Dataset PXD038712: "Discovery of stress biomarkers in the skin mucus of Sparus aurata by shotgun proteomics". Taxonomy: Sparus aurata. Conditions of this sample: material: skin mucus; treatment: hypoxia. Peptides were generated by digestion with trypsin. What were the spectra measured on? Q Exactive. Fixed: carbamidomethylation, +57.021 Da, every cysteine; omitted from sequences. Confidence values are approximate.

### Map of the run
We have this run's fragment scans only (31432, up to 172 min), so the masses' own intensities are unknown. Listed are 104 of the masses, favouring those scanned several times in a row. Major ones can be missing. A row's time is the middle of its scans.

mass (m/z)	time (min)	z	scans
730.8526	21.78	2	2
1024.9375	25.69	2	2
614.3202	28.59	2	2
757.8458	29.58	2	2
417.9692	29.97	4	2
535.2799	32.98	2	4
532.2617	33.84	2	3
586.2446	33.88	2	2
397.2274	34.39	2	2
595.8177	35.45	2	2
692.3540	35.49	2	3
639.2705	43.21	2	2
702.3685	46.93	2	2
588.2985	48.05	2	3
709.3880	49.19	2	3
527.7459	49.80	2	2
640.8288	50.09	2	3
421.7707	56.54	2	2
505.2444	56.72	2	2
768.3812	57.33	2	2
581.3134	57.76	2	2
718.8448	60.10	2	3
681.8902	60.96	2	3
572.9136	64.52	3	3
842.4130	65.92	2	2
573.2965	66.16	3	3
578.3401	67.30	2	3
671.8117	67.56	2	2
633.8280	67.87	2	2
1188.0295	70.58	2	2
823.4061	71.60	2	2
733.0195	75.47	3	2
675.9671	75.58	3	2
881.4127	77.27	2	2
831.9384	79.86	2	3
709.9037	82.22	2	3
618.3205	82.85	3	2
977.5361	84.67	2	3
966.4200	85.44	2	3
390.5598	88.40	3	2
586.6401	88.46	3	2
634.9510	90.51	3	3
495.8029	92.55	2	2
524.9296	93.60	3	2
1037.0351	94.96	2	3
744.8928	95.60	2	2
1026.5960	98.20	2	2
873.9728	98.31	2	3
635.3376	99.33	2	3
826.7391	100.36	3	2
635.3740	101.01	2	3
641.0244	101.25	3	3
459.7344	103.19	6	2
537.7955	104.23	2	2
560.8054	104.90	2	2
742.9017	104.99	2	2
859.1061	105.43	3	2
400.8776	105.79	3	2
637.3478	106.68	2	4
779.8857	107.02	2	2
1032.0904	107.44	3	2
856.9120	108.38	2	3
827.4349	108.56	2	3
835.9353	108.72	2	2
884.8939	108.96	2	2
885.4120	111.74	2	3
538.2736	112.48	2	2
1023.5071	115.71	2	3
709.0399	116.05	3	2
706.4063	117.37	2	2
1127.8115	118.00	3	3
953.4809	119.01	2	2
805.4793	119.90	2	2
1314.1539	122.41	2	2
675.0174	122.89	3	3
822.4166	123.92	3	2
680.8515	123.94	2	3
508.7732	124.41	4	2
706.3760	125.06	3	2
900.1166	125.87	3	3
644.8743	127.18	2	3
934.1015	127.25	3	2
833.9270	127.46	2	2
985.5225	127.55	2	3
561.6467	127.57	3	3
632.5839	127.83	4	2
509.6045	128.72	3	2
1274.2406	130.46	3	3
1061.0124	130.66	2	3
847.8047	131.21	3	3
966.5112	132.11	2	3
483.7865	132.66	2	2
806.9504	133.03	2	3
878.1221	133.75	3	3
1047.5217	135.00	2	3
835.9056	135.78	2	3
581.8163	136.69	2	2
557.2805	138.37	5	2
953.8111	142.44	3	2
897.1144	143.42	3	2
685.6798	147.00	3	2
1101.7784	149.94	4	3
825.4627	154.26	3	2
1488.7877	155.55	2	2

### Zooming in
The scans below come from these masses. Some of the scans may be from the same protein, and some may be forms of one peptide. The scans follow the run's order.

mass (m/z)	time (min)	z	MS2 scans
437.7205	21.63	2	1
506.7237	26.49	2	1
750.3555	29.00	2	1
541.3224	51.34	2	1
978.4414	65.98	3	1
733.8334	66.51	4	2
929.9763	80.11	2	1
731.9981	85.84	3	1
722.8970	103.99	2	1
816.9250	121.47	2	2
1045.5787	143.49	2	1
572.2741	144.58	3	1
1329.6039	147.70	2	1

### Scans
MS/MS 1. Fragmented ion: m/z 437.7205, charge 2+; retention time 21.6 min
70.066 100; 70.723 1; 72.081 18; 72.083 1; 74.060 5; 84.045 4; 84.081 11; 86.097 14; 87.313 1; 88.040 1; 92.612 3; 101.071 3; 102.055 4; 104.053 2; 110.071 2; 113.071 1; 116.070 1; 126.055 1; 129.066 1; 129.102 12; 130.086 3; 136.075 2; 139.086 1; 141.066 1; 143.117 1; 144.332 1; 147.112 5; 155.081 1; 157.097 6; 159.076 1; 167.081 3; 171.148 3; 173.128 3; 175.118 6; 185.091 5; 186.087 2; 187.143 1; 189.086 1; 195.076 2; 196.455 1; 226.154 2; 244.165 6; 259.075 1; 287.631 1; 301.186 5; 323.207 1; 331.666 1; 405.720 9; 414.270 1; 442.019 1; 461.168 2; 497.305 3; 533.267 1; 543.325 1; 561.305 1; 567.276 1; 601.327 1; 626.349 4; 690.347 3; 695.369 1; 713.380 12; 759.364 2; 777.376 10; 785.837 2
Peak annotations: 147.11 [y1 +K], 244.17 [y2 +P], 301.19 [y3 +G], 414.27 [y4 +L], 561.31 [y5 +M(ox)], 690.35 [y6 +E], 777.38 [y7 +S], 185.09 [b2 +PS], 461.17 [b4 +EM(ox)], 129.10 [y1-H2O], 130.09 [y1-NH3], 226.15 [y2-H2O], 497.31 [y5-CH4SO], 626.35 [y6-CH4SO], 713.38 [y7-CH4SO], 759.36 [y7-H2O], 167.08 [b2-H2O], 567.28 [b6-CH4SO], 157.10 [a2], 405.72 [parent-CH4SO++], 155.08 [internal GP], 70.07 [imm. P], 84.05 [imm. E-H2O], 84.08 [imm. K-NH3], 86.10 [imm. L/I], 102.06 [imm. E], 104.05 [imm. M]
Interpretation: PSEM(ox)LGPK
Confidence: 0.90
Runners-up: SPERTER, 0.05

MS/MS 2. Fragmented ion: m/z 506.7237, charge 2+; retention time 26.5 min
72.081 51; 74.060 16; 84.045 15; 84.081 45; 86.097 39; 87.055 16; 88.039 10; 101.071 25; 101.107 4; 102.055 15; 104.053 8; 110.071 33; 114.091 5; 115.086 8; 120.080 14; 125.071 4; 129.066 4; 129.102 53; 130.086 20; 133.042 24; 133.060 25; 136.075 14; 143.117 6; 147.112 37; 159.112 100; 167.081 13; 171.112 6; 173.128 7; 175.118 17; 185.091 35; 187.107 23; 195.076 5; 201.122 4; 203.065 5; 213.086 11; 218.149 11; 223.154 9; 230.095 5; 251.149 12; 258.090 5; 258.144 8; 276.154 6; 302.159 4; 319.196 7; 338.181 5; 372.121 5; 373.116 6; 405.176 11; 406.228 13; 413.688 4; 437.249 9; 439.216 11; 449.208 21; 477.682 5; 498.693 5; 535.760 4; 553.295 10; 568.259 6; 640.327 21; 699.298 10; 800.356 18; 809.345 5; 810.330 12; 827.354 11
Peak annotations: 147.11 [y1 +K], 218.15 [y2 +A], 319.20 [y3 +T], 406.23 [y4 +S], 553.30 [y5 +F], 640.33 [y6 +S], 800.36 [y7 +C], 449.21 [y8++ +P], 213.09 [b2 +DP], 373.12 [b3 +C], 129.10 [y1-H2O], 130.09 [y1-NH3], 201.12 [y2-NH3], 195.08 [b2-H2O], 88.04 [a1], 185.09 [a2], 74.06 [imm. T], 84.08 [imm. K-NH3], 101.11 [imm. K], 120.08 [imm. F], 133.04 [imm. C(cam)]
Interpretation: DPCSFSTAK
Confidence: 0.99
Runners-up: none

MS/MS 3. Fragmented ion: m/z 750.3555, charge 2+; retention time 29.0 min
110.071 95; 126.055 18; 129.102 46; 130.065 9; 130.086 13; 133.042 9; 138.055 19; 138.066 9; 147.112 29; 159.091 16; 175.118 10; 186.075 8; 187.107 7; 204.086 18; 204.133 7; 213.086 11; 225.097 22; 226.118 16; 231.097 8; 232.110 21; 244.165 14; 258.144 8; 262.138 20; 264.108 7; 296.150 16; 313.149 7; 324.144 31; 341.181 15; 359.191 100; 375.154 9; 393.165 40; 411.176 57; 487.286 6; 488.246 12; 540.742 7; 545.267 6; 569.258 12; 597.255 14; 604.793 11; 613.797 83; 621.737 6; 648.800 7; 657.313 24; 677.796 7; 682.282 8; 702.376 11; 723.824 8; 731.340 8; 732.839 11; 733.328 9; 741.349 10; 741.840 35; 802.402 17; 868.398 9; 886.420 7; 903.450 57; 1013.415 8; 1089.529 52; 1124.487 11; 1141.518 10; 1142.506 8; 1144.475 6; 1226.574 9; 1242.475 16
Peak annotations: 147.11 [y1 +K], 262.14 [y2 +D], 359.19 [y3 +P], 487.29 [y4 +K], 802.40 [y7 +NSN], 903.45 [y8 +T], 1089.53 [y9 +W], 545.27 [y9++], 613.80 [y10++ +H], 657.31 [y11++ +S], 411.18 [b3 +WSH], 597.26 [b4 +W], 1013.42 [b8], 1141.52 [b9 +K], 129.10 [y1-H2O], 130.09 [y1-NH3], 341.18 [y3-H2O], 886.42 [y8-NH3], 604.79 [y10-H2O++], 648.80 [y11-NH3++], 393.17 [b3-H2O], 1124.49 [b9-NH3], 569.26 [a4], 741.35 [parent-H2O++], 741.84 [parent-NH3++], 213.09 [internal PD], 225.10 [internal SH], 296.15 [internal HW-CO], 324.14 [internal HW], 110.07 [imm. H], 159.09 [imm. W]
Interpretation: WSHWTNSNKPDK
Confidence: 0.99
Runners-up: none

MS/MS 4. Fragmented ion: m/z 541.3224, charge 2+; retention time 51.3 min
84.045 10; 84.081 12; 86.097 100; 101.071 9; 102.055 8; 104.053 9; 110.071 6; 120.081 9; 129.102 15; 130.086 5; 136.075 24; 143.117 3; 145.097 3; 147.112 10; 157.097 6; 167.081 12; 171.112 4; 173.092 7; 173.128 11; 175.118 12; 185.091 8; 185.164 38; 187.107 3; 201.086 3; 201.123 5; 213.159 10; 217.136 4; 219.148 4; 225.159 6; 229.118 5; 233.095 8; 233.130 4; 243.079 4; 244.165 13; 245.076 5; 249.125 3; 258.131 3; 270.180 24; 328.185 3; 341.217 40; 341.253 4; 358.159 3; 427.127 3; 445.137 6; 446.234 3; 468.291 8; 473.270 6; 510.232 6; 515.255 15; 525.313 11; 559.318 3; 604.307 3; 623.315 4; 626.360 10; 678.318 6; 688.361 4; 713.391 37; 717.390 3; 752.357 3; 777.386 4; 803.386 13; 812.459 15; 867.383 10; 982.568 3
Peak annotations: 175.12 [y1 +R], 468.29 [y4 +PPV], 525.31 [y5 +G], 626.36 [y6 +T], 713.39 [y7 +S], 812.46 [y8 +V], 982.57 [y10 +GL], 157.10 [b2 +VG], 270.18 [b3 +L], 129.10 [a2], 86.10 [imm. L/I]
Interpretation: VGLVSTGPPVR
Confidence: 0.99
Runners-up: none

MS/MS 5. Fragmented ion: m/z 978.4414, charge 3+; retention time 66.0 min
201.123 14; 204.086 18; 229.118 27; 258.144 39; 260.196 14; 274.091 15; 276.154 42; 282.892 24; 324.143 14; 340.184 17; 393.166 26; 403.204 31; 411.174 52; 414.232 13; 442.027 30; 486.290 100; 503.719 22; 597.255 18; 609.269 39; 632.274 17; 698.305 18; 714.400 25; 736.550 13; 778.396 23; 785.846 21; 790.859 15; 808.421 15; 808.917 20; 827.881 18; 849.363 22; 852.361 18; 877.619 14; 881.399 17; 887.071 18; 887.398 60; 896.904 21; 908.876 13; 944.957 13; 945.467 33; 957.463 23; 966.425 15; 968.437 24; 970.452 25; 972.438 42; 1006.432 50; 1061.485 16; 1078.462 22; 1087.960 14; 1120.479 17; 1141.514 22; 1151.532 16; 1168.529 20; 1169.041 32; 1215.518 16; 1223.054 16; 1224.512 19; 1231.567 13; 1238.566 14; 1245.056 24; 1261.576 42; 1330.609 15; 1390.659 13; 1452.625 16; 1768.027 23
Compared with scan 3, this peptide measures about 1433.61 Da heavier. Recurring here: that scan's b3, b4 and b9. Shifted by that mass, divided by the ion's charge: scan 3's y10++ to 1330.61 (y23++ here).
Peak annotations: 276.15 [y2 +EK], 486.29 [y4 +PI], 778.40 [y6 +YE], 1151.53 [y10], 1452.63 [y13 +GDQ(deam)], 790.86 [y14++ +K], 896.90 [y16++ +PD], 1061.49 [y19++ +SNK], 1169.04 [y21++ +TN], 1330.61 [y23++ +HW], 887.40 [y23+++], 411.17 [b3 +WSH], 597.26 [b4 +W], 698.31 [b5 +T], 1141.51 [b9], 1238.57 [b10 +P], 1078.46 [b19++], 1224.51 [b21++ +YE], 258.14 [y2-H2O], 632.27 [y11-NH3++], 393.17 [b3-H2O], 1215.52 [b21-H2O++], 972.44 [parent-H2O+++], 340.18 [internal EPI]
Interpretation: WSHWTNSNKPDKGDQ(deam)NSGDYEPIEK
Confidence: 0.70
Runners-up: WSHWTNSNKPDKGDQN(deam)SGDYEPIEK, 0.20

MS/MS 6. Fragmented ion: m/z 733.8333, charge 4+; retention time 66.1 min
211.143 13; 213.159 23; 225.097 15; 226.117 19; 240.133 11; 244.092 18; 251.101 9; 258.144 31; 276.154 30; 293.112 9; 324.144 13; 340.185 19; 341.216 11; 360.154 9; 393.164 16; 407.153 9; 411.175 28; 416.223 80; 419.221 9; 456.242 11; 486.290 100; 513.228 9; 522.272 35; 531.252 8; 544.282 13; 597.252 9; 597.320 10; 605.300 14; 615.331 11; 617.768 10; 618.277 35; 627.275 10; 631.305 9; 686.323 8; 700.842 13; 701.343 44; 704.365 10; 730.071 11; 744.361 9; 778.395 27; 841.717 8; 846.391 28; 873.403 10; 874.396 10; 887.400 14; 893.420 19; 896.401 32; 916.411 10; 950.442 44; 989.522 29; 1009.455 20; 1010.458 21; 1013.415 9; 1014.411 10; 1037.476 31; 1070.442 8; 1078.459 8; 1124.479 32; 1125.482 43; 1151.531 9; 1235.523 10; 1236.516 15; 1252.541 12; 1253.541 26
Against scan 3, this peptide measures about 1432.61 Da heavier. Recurring here: scan 3's b3, b4 and b8.
Peak annotations: 276.15 [y2 +EK], 486.29 [y4 +PI], 615.33 [y5 +E], 778.40 [y6 +Y], 893.42 [y7 +D], 950.44 [y8 +G], 1037.48 [y9 +S], 896.40 [y16++], 411.18 [b3 +WSH], 597.25 [b4 +W], 1013.42 [b8], 258.14 [y2-H2O], 597.32 [y5-H2O], 887.40 [y16-H2O++], 393.16 [b3-H2O], 1124.48 [b9-NH3], 340.19 [internal EPI], 513.23 [internal PDKGD], 1014.41 [b8 isotope], 1125.48 [b9-NH3 isotope]
Interpretation: WSHWTNSNKPDKGDQNSGDYEPIEK
Confidence: 0.99
Runners-up: none

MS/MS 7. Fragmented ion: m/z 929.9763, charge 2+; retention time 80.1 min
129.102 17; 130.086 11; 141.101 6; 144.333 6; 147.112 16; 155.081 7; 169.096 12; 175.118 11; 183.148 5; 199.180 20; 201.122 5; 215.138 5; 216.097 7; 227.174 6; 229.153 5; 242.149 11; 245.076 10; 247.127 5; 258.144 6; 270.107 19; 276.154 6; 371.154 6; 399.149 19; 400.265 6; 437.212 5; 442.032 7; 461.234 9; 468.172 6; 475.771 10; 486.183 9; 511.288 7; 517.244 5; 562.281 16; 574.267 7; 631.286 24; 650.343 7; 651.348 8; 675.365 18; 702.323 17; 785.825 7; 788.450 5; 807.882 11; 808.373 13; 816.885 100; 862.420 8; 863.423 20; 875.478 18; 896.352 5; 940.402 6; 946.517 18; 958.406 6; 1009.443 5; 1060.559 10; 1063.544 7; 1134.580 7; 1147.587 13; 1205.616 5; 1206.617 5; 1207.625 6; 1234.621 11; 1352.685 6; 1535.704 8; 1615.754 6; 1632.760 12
Peak annotations: 147.11 [y1 +K], 276.15 [y2 +E], 461.23 [y4 +NA], 562.28 [y5 +T], 675.37 [y6 +L], 788.45 [y7 +L], 875.48 [y8 +S], 946.52 [y9 +A], 1060.56 [y10 +N], 1147.59 [y11 +S], 1234.62 [y12 +S], 1535.70 [y15 +GDE], 1632.76 [y16 +P], 816.89 [y16++], 227.17 [b2 +II], 129.10 [y1-H2O], 130.09 [y1-NH3], 258.14 [y2-H2O], 807.88 [y16-H2O++], 808.37 [y16-NH3++], 199.18 [a2], 155.08 [internal PG], 201.12 [internal SL], 215.14 [internal LT], 216.10 [internal TN], 245.08 [internal DE], 270.11 [internal PGD], 399.15 [internal PGDE], 486.18 [internal PGDES]
Interpretation: IIPGDESSNASLLTNAEK
Confidence: 0.99
Runners-up: none

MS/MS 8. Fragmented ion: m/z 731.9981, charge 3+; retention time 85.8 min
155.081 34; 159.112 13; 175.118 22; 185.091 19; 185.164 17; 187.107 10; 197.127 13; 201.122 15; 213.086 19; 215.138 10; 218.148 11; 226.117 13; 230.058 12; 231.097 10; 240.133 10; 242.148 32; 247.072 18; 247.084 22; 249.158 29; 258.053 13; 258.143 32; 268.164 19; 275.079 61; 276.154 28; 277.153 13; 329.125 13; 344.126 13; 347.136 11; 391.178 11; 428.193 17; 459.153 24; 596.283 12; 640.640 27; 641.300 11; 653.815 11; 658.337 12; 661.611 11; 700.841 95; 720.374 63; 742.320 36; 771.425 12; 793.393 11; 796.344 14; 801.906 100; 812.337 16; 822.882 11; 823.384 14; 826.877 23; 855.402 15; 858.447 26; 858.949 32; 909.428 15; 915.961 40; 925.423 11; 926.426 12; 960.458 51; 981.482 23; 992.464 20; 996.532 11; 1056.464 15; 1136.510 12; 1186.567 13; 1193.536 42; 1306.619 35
Peak annotations: 276.15 [y2 +EK], 391.18 [y3 +D], 742.32 [y6 +STY], 855.40 [y7 +I], 992.46 [y8 +H], 1136.51 [y10 +GS], 1193.54 [y11 +G], 1306.62 [y12 +L], 653.82 [y12++], 826.88 [y15++ +CSV], 960.46 [y18++ +PGI], 640.64 [y18+++], 275.08 [b2 +NC], 258.14 [y2-H2O], 258.05 [b2-NH3], 247.08 [a2], 268.16 [internal PGI], 329.13 [internal CSV-H2O], 347.14 [internal CSV], 428.19 [internal CPGI]
Interpretation: NCPGICSVLGGSHISTYDEK
Confidence: 0.99
Runners-up: none

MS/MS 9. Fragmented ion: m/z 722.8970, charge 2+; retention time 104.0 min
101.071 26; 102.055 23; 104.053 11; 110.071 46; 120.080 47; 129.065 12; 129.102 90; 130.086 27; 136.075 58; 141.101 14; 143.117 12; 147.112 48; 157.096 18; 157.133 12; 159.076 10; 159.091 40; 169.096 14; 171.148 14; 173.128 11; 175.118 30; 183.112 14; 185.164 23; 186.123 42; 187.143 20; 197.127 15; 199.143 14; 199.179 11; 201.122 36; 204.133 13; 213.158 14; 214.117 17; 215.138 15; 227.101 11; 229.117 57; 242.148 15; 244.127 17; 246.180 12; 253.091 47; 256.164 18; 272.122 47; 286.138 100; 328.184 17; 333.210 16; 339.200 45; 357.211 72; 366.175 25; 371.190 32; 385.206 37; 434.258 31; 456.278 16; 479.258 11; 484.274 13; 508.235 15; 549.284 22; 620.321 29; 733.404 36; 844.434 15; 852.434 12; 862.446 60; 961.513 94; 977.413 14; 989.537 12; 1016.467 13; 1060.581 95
Peak annotations: 147.11 [y1 +K], 246.18 [y2 +V], 333.21 [y3 +S], 434.26 [y4 +T], 549.28 [y5 +D], 620.32 [y6 +A], 733.40 [y7 +L], 862.45 [y8 +E], 961.51 [y9 +V], 1060.58 [y10 +V], 229.12 [b2 +LD], 286.14 [b3 +G], 385.21 [b4 +V], 484.27 [b5 +V], 129.10 [y1-H2O], 130.09 [y1-NH3], 844.43 [y8-H2O], 201.12 [a2], 357.21 [a4], 456.28 [a5], 256.16 [internal GVV], 272.12 [internal DGV], 328.18 [internal VVE], 371.19 [internal DGVV], 102.06 [imm. E]
Interpretation: LDGVVVELADTSVK
Confidence: 0.99
Runners-up: none

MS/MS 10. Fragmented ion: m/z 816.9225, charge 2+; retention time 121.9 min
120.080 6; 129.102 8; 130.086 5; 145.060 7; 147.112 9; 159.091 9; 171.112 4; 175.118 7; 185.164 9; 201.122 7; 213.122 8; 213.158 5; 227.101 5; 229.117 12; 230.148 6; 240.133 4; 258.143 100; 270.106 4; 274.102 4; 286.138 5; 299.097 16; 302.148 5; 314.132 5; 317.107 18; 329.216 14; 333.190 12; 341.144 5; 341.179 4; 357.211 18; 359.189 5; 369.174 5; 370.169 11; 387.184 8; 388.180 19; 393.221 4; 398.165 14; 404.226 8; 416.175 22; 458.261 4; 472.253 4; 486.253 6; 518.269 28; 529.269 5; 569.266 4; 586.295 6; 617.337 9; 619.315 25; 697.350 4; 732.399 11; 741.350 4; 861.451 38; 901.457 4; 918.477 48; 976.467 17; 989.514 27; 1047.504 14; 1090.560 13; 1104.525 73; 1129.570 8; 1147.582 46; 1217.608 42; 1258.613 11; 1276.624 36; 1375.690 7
Peak annotations: 147.11 [y1 +K], 333.19 [y2 +W], 404.23 [y3 +A], 518.27 [y4 +N], 617.34 [y5 +V], 861.45 [y7 +PF], 918.48 [y8 +G], 989.51 [y9 +A], 1090.56 [y10 +T], 1147.58 [y11 +G], 1276.62 [y12 +E], 1375.69 [y13 +V], 145.06 [b2 +SG], 258.14 [b3 +L], 357.21 [b4 +V], 486.25 [b5 +E], 129.10 [y1-H2O], 130.09 [y1-NH3], 901.46 [y8-NH3], 1129.57 [y11-H2O], 1258.61 [y12-H2O], 240.13 [b3-H2O], 697.35 [b8-H2O], 230.15 [a3], 329.22 [a4], 458.26 [a5], 171.11 [internal GL], 185.16 [internal LV-CO], 201.12 [internal VE-CO], 213.16 [internal LV], 229.12 [internal VE], 286.14 [internal VEG], 302.15 [internal GPF], 387.18 [internal VEGT], 120.08 [imm. F], 159.09 [imm. W]
Interpretation: SGLVEGTAGPFVNAWK
Confidence: 0.99
Runners-up: none

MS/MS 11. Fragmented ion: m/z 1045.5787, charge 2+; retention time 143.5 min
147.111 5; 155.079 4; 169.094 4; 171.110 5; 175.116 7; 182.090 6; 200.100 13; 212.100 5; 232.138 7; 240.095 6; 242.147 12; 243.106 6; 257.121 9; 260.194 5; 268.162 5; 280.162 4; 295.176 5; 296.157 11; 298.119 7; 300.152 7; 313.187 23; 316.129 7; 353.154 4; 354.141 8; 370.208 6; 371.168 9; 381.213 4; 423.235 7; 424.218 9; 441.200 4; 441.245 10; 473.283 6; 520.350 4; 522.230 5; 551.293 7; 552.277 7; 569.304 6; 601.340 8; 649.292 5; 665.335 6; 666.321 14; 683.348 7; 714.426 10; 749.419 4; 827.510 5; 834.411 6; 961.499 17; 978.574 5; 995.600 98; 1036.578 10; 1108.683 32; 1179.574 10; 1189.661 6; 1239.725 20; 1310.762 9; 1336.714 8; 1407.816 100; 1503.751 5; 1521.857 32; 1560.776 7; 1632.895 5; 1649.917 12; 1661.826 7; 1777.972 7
Peak annotations: 175.12 [y1 +R], 232.14 [y2 +G], 473.28 [y4 +QL], 601.34 [y5 +Q], 714.43 [y6 +L], 827.51 [y7 +L], 995.60 [y9 +PA], 1108.68 [y10 +L], 1239.73 [y11 +M], 1310.76 [y12 +A], 1407.82 [y13 +P], 1521.86 [y14 +N], 1649.92 [y15 +Q], 1777.97 [y16 +Q], 200.10 [b2 +QA], 313.19 [b3 +I], 441.25 [b4 +Q], 569.30 [b5 +Q], 683.35 [b6 +N], 978.57 [y9-NH3], 1632.90 [y15-NH3], 182.09 [b2-H2O], 295.18 [b3-H2O], 296.16 [b3-NH3], 423.24 [b4-H2O], 424.22 [b4-NH3], 551.29 [b5-H2O], 552.28 [b5-NH3], 665.34 [b6-H2O], 666.32 [b6-NH3], 834.41 [b8-NH3], 1036.58 [parent-H2O++], 370.21 [internal IQQ], 371.17 [internal QQN]
Interpretation: QAIQQNPAMLPALLQQLGR
Confidence: 0.99
Runners-up: none

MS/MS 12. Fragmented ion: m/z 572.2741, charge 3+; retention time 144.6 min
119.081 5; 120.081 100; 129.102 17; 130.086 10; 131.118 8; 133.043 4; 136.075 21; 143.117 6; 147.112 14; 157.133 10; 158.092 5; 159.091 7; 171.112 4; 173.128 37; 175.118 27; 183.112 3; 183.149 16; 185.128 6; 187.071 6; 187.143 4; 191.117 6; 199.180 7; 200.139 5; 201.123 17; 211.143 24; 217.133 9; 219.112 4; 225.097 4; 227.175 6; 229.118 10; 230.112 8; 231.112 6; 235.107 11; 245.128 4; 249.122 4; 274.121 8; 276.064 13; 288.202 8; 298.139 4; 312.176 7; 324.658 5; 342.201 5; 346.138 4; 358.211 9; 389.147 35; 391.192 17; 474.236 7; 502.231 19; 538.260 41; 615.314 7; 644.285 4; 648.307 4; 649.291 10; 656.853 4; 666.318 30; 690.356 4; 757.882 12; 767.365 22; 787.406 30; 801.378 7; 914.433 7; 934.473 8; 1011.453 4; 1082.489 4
Peak annotations: 175.12 [y1 +R], 391.19 [y3 +SE], 538.26 [y4 +F], 666.32 [y5 +Q], 767.37 [y6 +T], 914.43 [y7 +F], 274.12 [b2 +IC], 389.15 [b3 +D], 502.23 [b4 +L], 615.31 [b5 +L], 801.38 [b7 +AD], 158.09 [y1-NH3], 648.31 [y5-H2O], 649.29 [y5-NH3], 324.66 [y5-H2O++], 1011.45 [y8-H2O], 1082.49 [y9-H2O], 474.24 [a4], 157.13 [internal LA-CO], 185.13 [internal LA], 187.07 [internal AD], 199.18 [internal LL-CO], 201.12 [internal DL-CO], 227.18 [internal LL], 229.12 [internal DL], 230.11 [internal TQ], 231.11 [internal FT-H2O], 235.11 [internal FS], 249.12 [internal FT], 276.06 [internal CD], 342.20 [internal DLL], 120.08 [imm. F], 133.04 [imm. C(cam)]
Interpretation: ICDLLADFTQFSER
Confidence: 0.99
Runners-up: none

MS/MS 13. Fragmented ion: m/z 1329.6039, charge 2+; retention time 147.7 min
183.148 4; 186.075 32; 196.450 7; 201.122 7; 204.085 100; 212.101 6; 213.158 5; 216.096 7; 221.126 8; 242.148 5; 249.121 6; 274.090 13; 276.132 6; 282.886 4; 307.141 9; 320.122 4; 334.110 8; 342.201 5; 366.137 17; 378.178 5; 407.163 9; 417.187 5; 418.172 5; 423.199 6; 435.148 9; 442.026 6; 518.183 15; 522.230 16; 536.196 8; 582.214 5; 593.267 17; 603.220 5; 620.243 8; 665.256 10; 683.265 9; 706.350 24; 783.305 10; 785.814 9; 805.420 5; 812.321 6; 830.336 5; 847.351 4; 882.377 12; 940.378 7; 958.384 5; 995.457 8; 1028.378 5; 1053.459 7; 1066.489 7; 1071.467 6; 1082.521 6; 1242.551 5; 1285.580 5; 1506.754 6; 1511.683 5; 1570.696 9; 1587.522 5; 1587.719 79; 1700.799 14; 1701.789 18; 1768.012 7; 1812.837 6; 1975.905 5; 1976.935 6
Peak annotations: 307.14 [y2 +CK], 522.23 [y4 +SQ], 593.27 [y5 +A], 706.35 [y6 +L], 805.42 [y7 +V], 1082.52 [y9 +NY], 1242.55 [y10 +C], 1587.72 [y13 +PFT], 1700.80 [y14 +L], 249.12 [b2 +TF], 536.20 [b5 +DGD], 683.27 [b6 +F], 830.34 [b7 +F], 958.38 [b8 +Q], 1071.47 [b9 +L], 417.19 [y3-H2O], 418.17 [y3-NH3], 1570.70 [y13-NH3], 518.18 [b5-H2O], 665.26 [b6-H2O], 812.32 [b7-H2O], 940.38 [b8-H2O], 1053.46 [b9-H2O], 221.13 [a2], 213.16 [internal VL], 216.10 [internal SQ], 242.15 [internal QL], 276.13 [internal FQ], 320.12 [internal FDG], 423.20 [internal FFQ], 435.15 [internal FDGD], 620.24 [internal PFTCN], 783.31 [internal PFTCNY], 1701.79 [y14 isotope]
Interpretation: TFDGDFFQLPFTCNYVLASQCK
Confidence: 0.99
Runners-up: none

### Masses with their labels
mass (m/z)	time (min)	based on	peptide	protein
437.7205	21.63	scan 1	PSEM(ox)LGPK	-
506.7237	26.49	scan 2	DPCSFSTAK	VWFD domain-containing protein (A0A671WTC0)
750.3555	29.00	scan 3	WSHWTNSNKPDK	VWFD domain-containing protein (A0A671WTC0)
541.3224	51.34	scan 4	VGLVSTGPPVR	AMT
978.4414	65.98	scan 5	WSHWTNSNKPDKGDQ(deam)NSGDYEPIEK (site uncertain)	VWFD domain-containing protein (A0A671WTC0)
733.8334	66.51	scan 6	WSHWTNSNKPDKGDQNSGDYEPIEK	VWFD domain-containing protein (A0A671WTC0)
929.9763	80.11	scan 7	IIPGDESSNASLLTNAEK	MAGI1
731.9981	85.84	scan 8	NCPGICSVLGGSHISTYDEK	VWFD domain-containing protein (A0A671WTC0)
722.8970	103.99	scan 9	LDGVVVELADTSVK	VWFD domain-containing protein (A0A671WTC0)
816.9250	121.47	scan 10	SGLVEGTAGPFVNAWK	VWFD domain-containing protein (A0A671WTC0)
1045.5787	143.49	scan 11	QAIQQNPAMLPALLQQLGR	RAD23A
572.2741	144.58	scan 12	ICDLLADFTQFSER	ADSS2
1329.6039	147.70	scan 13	TFDGDFFQLPFTCNYVLASQCK	VWFD domain-containing protein (A0A671WTC0)

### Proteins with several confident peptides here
- Scans 2, 3, 5, 6, 8, 9, 10 and 13: 7 peptides of VWFD domain-containing protein (A0A671WTC0). These scans cover residues 14-35, 63-76, 357-376, 508-523, 537-545 and 1232-1256 of its 1322 residues.